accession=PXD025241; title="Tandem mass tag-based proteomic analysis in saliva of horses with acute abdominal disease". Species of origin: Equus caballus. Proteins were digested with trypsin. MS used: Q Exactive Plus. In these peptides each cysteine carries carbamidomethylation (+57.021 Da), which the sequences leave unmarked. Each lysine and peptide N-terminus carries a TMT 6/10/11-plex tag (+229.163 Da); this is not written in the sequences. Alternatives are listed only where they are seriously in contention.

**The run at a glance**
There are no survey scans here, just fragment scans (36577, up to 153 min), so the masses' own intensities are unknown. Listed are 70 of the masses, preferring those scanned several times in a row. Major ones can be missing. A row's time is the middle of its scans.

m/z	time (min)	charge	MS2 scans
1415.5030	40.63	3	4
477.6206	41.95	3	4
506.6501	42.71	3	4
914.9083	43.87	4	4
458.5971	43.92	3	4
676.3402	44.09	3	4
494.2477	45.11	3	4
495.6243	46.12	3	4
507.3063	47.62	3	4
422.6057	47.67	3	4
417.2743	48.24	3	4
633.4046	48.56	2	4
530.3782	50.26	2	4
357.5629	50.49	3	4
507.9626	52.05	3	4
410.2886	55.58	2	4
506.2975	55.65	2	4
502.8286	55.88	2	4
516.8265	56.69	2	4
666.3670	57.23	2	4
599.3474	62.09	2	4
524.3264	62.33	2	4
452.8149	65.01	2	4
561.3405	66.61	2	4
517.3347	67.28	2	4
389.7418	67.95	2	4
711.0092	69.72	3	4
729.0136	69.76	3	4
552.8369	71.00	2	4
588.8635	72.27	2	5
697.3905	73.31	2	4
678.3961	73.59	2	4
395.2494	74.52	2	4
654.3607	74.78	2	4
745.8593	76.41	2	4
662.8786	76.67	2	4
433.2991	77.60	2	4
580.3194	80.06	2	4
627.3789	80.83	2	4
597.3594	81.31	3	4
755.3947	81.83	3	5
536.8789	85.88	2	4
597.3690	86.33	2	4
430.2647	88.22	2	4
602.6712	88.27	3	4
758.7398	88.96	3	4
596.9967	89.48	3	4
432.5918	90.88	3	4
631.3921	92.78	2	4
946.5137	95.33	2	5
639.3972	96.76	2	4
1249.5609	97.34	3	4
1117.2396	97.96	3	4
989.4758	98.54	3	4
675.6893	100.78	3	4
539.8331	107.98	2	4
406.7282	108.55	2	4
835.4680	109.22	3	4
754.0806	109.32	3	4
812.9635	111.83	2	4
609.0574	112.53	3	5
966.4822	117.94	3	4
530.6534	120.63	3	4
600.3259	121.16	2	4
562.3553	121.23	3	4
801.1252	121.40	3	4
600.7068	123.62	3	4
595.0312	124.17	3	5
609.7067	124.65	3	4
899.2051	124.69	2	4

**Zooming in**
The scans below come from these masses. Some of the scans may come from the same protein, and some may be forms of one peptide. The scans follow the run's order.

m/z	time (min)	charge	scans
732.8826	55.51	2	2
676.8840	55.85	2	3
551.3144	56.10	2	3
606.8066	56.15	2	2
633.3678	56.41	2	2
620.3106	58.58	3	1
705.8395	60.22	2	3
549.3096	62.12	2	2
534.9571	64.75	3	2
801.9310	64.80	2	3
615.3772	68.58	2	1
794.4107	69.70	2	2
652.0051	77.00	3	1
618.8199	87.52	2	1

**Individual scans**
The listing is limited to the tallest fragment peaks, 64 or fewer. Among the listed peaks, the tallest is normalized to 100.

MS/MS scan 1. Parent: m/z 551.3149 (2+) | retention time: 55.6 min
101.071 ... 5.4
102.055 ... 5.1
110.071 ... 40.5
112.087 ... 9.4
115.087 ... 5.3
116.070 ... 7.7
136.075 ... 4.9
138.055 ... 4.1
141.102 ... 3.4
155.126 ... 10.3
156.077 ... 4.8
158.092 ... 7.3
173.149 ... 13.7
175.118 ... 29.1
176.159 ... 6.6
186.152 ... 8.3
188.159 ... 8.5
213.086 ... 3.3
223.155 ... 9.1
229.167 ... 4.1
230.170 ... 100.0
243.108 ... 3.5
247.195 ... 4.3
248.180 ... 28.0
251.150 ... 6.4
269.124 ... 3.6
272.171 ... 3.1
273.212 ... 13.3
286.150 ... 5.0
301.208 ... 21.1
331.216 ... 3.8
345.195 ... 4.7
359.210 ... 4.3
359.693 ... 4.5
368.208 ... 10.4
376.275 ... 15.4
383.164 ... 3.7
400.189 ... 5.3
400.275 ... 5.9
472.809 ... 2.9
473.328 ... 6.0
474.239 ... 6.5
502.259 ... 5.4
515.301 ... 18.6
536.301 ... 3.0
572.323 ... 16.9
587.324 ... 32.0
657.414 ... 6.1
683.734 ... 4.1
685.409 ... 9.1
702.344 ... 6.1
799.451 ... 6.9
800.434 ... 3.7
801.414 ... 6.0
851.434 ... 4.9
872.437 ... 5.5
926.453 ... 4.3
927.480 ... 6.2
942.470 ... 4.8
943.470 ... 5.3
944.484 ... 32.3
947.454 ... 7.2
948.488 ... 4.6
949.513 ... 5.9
Best hit: AVDGLNQR [0.99]
Peak labels:
mz,ion
101.071,Imm-Q
112.087,Imm-R-NH3
158.092,y1-NH3
175.118,y1
230.170,whole tag
273.212,a1
286.150,y2-NH3
301.208,b1
400.189,y3-NH3
400.275,b2
515.301,b3
572.323,b4
587.324,y5
657.414,a5
685.409,b5
702.344,y6
799.451,b6
801.414,y7

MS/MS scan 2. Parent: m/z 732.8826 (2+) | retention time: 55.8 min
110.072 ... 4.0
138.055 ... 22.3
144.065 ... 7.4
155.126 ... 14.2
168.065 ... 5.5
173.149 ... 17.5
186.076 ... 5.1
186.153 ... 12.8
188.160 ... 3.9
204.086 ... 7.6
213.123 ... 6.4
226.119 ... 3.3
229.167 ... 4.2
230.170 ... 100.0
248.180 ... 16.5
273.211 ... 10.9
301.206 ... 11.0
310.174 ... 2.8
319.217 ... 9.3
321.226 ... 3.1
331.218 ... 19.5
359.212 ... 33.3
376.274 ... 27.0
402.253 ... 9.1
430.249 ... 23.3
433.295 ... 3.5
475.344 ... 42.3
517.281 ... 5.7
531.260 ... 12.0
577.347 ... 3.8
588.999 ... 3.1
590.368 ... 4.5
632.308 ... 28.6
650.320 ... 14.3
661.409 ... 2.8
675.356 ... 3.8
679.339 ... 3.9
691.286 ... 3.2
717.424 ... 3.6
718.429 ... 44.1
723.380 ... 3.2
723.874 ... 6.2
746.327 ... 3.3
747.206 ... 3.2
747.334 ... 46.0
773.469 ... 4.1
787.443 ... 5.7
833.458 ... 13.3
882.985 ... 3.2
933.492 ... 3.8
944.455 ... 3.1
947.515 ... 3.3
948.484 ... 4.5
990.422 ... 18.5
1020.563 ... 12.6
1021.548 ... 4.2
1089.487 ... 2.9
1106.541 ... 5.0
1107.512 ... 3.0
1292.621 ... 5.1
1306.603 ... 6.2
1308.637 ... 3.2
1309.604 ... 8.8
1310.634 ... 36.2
Best hit: EGDCPVGSGK at M+1 [0.70]
Peak labels:
mz,ion
230.170,whole tag
331.218,a1
359.212,b1
376.274,y1
433.295,y2
531.260,b3
577.347,y4
691.286,b4
723.380,p-H2O(2+)
723.874,p-NH3(2+)
773.469,y6
933.492,y7

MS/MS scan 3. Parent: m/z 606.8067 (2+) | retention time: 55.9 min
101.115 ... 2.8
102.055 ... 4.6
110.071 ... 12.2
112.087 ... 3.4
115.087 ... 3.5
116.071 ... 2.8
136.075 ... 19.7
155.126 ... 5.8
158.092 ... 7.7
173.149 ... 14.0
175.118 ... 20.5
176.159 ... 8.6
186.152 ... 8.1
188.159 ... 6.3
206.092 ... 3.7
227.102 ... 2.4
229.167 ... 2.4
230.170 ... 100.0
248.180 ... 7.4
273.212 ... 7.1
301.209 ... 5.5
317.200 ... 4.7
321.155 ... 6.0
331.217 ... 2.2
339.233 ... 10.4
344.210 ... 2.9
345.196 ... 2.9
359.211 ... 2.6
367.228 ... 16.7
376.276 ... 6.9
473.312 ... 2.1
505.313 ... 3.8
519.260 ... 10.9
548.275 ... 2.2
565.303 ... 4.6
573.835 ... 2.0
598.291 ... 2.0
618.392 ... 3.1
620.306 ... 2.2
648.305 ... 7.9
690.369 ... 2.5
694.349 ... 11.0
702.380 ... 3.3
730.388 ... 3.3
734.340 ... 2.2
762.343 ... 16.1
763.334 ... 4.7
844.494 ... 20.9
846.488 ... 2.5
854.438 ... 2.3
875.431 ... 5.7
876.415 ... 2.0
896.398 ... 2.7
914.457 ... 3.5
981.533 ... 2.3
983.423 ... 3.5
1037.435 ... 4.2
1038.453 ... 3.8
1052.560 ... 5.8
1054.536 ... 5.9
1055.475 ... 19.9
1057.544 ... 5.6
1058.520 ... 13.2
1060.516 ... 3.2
Best hit: SSDENLYR [0.99]
Peak labels:
mz,ion
102.055,Imm-E
112.087,Imm-R-NH3
136.075,Imm-Y
158.092,y1-NH3
175.118,y1
230.170,whole tag
317.200,b1
321.155,y2-NH3
519.260,b3
548.275,y4-NH3
565.303,y4
598.291,p-NH3(2+)
620.306,a4
648.305,b4
694.349,y5
762.343,b5
875.431,b6
896.398,y7

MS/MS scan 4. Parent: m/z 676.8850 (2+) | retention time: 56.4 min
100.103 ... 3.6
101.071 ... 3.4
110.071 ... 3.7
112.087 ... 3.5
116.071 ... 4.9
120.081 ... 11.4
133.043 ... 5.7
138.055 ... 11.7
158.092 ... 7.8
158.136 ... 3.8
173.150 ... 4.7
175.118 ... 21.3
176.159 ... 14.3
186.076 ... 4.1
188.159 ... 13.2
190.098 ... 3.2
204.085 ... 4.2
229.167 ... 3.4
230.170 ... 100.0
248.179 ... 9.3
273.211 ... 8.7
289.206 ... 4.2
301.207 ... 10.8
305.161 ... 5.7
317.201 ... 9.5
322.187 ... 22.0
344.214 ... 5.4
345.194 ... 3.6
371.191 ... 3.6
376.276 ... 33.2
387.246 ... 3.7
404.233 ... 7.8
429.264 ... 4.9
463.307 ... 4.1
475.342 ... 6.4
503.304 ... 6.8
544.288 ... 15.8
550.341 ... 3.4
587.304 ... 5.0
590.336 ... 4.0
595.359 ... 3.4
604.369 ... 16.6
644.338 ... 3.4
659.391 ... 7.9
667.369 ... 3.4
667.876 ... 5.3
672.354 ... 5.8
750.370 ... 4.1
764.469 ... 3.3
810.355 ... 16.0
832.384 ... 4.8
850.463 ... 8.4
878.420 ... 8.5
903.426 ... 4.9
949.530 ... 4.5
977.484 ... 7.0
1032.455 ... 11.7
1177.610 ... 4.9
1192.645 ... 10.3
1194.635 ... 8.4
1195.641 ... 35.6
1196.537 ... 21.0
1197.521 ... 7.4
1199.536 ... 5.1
Best hit: SSVSCQVK [0.99]
Peak labels:
mz,ion
101.071,Imm-Q
133.043,Imm-C(cam)
230.170,whole tag
289.206,a1
317.201,b1
376.276,y1
404.233,b2
475.342,y2
503.304,b3
590.336,b4
667.876,p-H2O(2+)
750.370,b5
850.463,y5
878.420,b6
949.530,y6
977.484,b7

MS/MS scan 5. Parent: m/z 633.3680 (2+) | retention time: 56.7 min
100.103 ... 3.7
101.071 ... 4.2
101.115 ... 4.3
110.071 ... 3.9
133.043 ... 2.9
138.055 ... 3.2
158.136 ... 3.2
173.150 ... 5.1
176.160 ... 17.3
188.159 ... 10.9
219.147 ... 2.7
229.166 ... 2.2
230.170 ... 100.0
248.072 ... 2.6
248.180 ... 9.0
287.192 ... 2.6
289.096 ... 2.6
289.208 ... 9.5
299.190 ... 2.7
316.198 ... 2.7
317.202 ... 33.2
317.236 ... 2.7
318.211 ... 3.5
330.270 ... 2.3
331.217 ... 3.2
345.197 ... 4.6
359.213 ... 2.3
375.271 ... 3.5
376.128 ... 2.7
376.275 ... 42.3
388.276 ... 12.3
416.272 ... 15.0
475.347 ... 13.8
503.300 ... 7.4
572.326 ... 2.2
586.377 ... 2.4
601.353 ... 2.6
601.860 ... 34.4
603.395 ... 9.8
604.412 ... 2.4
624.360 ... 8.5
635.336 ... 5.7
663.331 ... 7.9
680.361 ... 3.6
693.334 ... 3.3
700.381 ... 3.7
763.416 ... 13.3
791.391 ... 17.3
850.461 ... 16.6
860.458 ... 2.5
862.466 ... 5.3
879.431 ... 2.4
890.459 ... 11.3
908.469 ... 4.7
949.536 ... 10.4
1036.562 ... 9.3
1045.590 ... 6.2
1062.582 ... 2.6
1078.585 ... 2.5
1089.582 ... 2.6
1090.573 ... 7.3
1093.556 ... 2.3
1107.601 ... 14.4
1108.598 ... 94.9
Against scan 4, this peptide measures about 87.03 Da lighter. The peaks in common include scan 4's b1, y1, y2, y5 and y6. Moved by the same mass: scan 4's b3 to 416.272 (b2 here), b4 to 503.300 (b3 here), b5 to 663.331 (b4 here), b6 to 791.391 (b5 here), b7 to 890.459 (b6 here).
Best hit: SVSCQVK [0.99]
Peak labels:
mz,ion
101.071,Imm-Q
133.043,Imm-C(cam)
230.170,whole tag
289.208,a1
317.202,b1
376.128,int. SCQ
376.275,y1
388.276,a2
416.272,b2
475.347,y2
503.300,b3
586.377,y3-NH3
603.395,y3
624.360,p-H2O(2+)
635.336,a4
663.331,b4
791.391,b5
850.461,y5
862.466,a6
890.459,b6
949.536,y6

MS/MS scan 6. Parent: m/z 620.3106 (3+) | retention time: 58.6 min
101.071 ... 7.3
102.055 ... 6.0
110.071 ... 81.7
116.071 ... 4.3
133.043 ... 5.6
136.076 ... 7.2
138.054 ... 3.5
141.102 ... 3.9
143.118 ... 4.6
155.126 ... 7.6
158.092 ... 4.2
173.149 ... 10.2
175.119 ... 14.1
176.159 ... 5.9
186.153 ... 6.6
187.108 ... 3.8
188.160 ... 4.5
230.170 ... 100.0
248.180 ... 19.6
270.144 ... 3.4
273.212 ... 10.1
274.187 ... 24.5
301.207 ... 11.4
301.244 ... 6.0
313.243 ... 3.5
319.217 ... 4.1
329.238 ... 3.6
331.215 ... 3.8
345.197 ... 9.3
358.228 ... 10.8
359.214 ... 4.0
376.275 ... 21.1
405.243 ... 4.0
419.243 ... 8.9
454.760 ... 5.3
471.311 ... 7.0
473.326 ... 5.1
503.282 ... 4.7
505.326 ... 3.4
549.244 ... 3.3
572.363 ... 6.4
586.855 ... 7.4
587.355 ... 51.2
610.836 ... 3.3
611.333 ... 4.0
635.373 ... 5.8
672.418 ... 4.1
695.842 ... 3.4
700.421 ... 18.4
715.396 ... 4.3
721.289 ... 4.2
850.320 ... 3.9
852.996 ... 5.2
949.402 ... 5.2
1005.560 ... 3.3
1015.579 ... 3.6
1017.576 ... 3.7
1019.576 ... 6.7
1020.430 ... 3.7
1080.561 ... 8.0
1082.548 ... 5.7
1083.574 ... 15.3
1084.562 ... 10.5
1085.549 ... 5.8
Best hit: QLTQHAVEGDCDVR at M+2 [0.99]
Peak labels:
mz,ion
101.071,Imm-Q
102.055,Imm-E
110.071,Imm-H
133.043,Imm-C(cam)
158.092,y1-NH3
175.119,y1
230.170,whole tag
274.187,y2
358.228,b1
419.243,b5(2+)
454.760,b6(2+)
471.311,b2
549.244,y4
572.363,b3
672.418,a4
700.421,b4
721.289,y6
949.402,y8
1020.430,y9

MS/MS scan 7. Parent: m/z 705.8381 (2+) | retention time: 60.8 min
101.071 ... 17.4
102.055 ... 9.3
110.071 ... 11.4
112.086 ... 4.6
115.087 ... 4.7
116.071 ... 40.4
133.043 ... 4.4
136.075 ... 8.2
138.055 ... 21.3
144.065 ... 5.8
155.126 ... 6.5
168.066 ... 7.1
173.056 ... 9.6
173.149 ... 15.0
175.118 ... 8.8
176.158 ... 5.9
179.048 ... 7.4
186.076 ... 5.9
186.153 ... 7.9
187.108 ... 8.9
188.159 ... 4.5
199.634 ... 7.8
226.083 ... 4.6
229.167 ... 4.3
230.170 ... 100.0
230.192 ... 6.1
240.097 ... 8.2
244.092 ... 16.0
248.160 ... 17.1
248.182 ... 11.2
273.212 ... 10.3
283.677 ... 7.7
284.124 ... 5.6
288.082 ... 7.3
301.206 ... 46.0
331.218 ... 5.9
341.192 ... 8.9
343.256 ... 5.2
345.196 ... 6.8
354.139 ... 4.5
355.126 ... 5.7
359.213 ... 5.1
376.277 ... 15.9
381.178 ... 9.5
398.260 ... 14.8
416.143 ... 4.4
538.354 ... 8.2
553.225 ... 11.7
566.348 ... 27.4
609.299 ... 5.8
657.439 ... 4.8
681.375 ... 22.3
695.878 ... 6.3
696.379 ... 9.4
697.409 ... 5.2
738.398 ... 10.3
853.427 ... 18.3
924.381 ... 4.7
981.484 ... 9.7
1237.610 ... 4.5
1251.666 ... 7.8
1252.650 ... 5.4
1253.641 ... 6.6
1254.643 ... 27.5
Best hit: unknown

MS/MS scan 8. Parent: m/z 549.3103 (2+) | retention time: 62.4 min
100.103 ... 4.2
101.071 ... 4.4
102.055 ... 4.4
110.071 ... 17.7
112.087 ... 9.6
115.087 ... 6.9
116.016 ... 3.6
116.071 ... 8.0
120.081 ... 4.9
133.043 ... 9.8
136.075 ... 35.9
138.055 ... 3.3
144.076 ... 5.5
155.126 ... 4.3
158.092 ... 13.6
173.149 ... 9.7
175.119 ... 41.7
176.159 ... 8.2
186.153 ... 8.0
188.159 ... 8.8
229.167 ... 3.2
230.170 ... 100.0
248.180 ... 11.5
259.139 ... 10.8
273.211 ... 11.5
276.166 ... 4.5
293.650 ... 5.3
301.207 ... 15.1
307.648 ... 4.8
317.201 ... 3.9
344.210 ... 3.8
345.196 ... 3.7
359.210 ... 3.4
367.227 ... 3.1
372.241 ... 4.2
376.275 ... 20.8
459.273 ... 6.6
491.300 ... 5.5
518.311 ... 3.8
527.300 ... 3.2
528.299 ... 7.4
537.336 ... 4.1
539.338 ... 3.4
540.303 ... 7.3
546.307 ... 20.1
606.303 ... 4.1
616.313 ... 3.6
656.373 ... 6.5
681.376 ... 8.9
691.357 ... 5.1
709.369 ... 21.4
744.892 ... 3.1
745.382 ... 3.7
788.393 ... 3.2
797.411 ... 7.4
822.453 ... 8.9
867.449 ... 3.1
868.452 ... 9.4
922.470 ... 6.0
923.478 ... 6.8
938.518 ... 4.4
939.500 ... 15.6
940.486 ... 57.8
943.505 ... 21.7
Best hit: AASSYLTR [0.99]
Peak labels:
mz,ion
112.087,Imm-R-NH3
136.075,Imm-Y
158.092,y1-NH3
175.119,y1
230.170,whole tag
259.139,y2-NH3
273.211,a1
276.166,y2
301.207,b1
372.241,b2
459.273,b3
518.311,a4
528.299,b4-H2O
540.303,p-H2O(2+)
546.307,b4
681.376,a5
691.357,b5-H2O
709.369,b5
797.411,y7
822.453,b6

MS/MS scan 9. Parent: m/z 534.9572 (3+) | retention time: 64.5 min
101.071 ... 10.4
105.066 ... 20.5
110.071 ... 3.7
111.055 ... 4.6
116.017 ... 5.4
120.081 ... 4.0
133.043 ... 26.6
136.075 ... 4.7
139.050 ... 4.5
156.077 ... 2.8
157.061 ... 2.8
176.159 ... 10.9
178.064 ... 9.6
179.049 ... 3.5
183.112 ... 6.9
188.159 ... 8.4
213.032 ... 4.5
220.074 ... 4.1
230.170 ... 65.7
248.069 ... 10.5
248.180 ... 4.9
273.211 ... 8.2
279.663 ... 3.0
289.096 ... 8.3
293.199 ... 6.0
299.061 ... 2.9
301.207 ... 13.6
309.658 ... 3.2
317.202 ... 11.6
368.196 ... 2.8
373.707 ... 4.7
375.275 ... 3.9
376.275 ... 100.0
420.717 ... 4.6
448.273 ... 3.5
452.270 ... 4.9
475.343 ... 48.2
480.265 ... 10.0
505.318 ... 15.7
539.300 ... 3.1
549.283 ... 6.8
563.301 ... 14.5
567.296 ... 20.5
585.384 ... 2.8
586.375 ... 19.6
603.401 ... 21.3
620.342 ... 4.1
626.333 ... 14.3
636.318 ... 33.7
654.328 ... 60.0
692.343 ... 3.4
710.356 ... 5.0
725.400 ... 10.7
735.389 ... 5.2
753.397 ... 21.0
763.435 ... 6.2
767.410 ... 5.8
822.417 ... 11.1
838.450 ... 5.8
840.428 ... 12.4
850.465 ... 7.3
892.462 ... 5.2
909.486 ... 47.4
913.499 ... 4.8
Relative to scan 4, this peptide measures about 250.09 Da heavier. Shared peaks include scan 4's b1, y1, y2 and y5. Moved by the same mass: scan 4's b2 to 654.328 (b4 here), b3 to 753.397 (b5 here), b4 to 840.428 (b6 here).
Best hit: SYSSVSCQVK [0.99]
Peak labels:
mz,ion
101.071,Imm-Q
133.043,Imm-C(cam)
136.075,Imm-Y
220.074,int. SC-CO
230.170,whole tag
248.069,int. SC
289.096,int. CQ
317.202,b1
373.707,y4-NH3(2+)
376.275,y1
452.270,a2
475.343,y2
480.265,b2
539.300,a3
549.283,b3-H2O
567.296,b3
586.375,y3-NH3
603.401,y3
626.333,a4
636.318,b4-H2O
654.328,b4
725.400,a5
735.389,b5-H2O
753.397,b5
763.435,y4
822.417,b6-H2O
840.428,b6
850.465,y5

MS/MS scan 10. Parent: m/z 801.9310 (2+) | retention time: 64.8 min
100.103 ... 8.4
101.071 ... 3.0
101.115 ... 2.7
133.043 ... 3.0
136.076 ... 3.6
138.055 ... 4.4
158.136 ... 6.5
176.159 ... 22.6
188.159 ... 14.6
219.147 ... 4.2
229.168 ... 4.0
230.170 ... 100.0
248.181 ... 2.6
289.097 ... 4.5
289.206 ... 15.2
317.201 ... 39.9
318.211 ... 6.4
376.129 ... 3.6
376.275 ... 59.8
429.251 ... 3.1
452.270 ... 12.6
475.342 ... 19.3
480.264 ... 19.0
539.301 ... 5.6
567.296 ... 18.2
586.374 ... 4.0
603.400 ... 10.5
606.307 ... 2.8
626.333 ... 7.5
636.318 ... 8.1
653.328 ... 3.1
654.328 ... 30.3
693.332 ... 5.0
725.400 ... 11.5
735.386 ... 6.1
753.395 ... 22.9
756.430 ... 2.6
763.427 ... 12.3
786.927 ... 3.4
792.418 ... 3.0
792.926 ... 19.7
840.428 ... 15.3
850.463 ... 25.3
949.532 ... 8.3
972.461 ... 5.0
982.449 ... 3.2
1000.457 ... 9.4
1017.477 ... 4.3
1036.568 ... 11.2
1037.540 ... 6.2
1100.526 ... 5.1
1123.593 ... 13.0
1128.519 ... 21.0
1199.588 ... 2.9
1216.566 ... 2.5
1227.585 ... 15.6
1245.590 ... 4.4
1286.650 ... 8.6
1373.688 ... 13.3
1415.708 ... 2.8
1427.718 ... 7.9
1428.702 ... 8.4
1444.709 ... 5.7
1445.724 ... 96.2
Same neutral mass as scan 9, at another charge and at about the same time. The peaks in common include that scan's b4, b5, b6, y1, y2, y3, y4 and y5.
Best hit: SYSSVSCQVK [0.99]
Peak labels:
mz,ion
101.071,Imm-Q
133.043,Imm-C(cam)
136.076,Imm-Y
230.170,whole tag
289.097,int. CQ
289.206,a1
317.201,b1
376.129,int. SCQ
376.275,y1
452.270,a2
475.342,y2
480.264,b2
539.301,a3
567.296,b3
586.374,y3-NH3
603.400,y3
626.333,a4
636.318,b4-H2O
654.328,b4
725.400,a5
735.386,b5-H2O
753.395,b5
763.427,y4
792.926,p-H2O(2+)
840.428,b6
850.463,y5
949.532,y6
972.461,a7
982.449,b7-H2O
1000.457,b7
1036.568,y7
1100.526,a8
1123.593,y8
1128.519,b8
1199.588,a9
1227.585,b9
1286.650,y9

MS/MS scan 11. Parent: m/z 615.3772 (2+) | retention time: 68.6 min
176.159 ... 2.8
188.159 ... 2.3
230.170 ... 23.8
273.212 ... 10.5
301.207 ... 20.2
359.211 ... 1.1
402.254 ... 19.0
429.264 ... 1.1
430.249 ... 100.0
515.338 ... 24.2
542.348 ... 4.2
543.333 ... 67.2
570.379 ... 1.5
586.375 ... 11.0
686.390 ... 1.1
Best hit: EVIDPAK [0.40]
Peak labels:
mz,ion
230.170,whole tag
359.211,b1
686.390,b4

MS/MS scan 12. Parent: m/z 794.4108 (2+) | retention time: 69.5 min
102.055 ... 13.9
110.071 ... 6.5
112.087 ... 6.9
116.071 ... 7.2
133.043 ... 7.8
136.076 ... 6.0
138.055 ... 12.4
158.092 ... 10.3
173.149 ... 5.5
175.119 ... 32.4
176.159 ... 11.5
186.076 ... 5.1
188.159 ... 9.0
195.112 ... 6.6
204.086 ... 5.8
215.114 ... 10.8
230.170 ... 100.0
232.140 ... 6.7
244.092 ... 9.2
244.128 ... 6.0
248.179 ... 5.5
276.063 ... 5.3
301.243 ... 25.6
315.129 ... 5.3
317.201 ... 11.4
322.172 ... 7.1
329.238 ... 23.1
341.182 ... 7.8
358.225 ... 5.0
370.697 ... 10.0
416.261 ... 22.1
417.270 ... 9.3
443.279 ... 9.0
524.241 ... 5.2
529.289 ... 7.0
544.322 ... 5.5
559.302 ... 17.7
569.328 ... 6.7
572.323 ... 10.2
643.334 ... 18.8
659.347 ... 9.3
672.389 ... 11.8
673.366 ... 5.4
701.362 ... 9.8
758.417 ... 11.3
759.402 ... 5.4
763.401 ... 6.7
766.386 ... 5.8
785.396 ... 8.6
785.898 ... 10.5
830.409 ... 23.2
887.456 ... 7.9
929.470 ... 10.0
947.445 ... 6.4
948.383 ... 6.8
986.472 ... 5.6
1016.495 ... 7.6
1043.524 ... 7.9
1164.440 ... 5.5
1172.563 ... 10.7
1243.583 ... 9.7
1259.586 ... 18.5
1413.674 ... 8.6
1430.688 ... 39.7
Best hit: VNEEEVGGEALGR [0.99]
Peak labels:
mz,ion
102.055,Imm-E
112.087,Imm-R-NH3
158.092,y1-NH3
175.119,y1
215.114,y2-NH3
230.170,whole tag
232.140,y2
244.092,int. NE
301.243,a1
315.129,int. GGEA
329.238,b1
416.261,y4
443.279,b2
572.323,b3
659.347,y7
673.366,a4
701.362,b4
758.417,y8
785.898,p-NH3(2+)
830.409,b5
887.456,y9
929.470,b6
1016.495,y10
1043.524,b8
1172.563,b9
1259.586,y12

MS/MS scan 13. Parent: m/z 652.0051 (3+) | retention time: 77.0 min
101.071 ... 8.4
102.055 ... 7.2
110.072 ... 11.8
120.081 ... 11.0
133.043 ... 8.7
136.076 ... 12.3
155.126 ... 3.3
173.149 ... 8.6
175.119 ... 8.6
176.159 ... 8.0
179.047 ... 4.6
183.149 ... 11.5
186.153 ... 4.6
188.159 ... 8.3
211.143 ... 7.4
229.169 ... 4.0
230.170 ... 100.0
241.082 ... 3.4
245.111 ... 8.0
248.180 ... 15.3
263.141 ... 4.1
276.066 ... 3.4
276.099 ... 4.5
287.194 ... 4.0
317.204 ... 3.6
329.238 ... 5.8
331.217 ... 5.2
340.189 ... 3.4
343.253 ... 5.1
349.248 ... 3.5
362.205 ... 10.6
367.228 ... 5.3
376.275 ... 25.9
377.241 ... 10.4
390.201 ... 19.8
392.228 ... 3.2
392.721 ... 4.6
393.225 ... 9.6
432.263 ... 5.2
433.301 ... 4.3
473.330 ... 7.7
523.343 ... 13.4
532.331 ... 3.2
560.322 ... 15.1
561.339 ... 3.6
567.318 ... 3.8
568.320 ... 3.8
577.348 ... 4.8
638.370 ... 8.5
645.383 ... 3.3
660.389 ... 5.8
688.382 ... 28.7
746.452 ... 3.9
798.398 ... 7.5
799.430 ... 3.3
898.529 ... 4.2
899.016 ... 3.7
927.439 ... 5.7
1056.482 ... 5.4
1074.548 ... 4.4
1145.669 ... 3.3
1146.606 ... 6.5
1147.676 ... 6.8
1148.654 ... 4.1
Best hit: TTQQPLEECDFK [0.99]
Peak labels:
mz,ion
101.071,Imm-Q
102.055,Imm-E
120.081,Imm-F
133.043,Imm-C(cam)
230.170,whole tag
331.217,b1
376.275,y1
432.263,b2
523.343,y2
532.331,a3
560.322,b3
638.370,y3
660.389,a4
688.382,b4
798.398,y4
927.439,y5
1056.482,y6

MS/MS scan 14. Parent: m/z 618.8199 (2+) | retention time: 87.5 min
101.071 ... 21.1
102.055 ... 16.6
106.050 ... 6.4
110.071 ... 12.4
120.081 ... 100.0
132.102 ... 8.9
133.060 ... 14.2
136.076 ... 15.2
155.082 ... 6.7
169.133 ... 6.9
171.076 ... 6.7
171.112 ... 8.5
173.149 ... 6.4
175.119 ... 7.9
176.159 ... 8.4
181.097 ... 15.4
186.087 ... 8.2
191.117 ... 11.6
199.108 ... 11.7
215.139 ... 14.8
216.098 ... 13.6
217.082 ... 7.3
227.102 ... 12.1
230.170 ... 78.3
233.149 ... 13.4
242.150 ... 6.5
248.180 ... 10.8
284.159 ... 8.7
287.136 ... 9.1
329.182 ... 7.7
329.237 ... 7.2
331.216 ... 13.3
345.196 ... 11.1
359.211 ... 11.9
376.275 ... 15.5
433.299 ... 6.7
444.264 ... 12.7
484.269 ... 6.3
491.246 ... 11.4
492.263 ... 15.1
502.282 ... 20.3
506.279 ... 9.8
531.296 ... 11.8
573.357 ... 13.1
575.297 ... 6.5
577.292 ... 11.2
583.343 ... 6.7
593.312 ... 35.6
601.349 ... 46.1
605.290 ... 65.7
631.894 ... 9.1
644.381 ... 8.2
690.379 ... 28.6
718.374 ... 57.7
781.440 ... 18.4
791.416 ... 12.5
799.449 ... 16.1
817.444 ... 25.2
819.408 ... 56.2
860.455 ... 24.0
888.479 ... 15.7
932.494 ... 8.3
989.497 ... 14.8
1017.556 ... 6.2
Best hit: DFTPELQAS [0.98]
Peak labels:
mz,ion
101.071,Imm-Q
102.055,Imm-E
106.050,y1
120.081,Imm-F
230.170,whole tag
287.136,y3-H2O
345.196,b1
492.263,b2
575.297,b3-H2O
593.312,b3
791.416,a5
819.408,b5
932.494,b6

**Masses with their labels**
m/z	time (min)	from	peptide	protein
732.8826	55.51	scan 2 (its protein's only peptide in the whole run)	EGDCPVGSGK at M+1 (uncertain)	KNG1, if the peptide is right (rests on one peptide)
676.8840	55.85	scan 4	SSVSCQVK	IGL
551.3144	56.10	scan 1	AVDGLNQR	Uncharacterized protein (A0A9L0TAT0)
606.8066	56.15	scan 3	SSDENLYR	Uncharacterized protein (A0A9L0TAT0)
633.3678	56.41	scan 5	SVSCQVK	IGL
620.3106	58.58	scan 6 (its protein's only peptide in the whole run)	QLTQHAVEGDCDVR at M+2	AHSG (rests on one peptide)
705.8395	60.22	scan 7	not assigned	-
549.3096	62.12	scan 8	AASSYLTR	IGL
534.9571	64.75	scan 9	SYSSVSCQVK	IGL
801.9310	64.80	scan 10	SYSSVSCQVK	IGL
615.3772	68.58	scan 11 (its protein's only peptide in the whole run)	EVIDPAK (only a guess)	AHSG, if the peptide is right (rests on one peptide)
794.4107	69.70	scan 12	VNEEEVGGEALGR	HBB (or a close relative)
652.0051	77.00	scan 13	TTQQPLEECDFK	Uncharacterized protein (A0A9L0TAT0)
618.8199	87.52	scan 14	DFTPELQAS	HBB (or a close relative)

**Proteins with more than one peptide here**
- Scans 1, 3 and 13: 3 peptides of Uncharacterized protein (A0A9L0TAT0). These scans cover residues 94-109 and 141-152 of its 210 residues.
- Scans 4, 5, 8, 9 and 10: 4 peptides of Immmunoglobulin lambda light chain variable region (IGL, A0A0A1E470). These scans cover residues 198-205 and 212-221 of its 226 residues.
- Scans 12 and 14: 2 peptides of Hemoglobin subunit beta (HBB, P02062). These scans cover residues 18-30 and 121-129 of its 146 residues.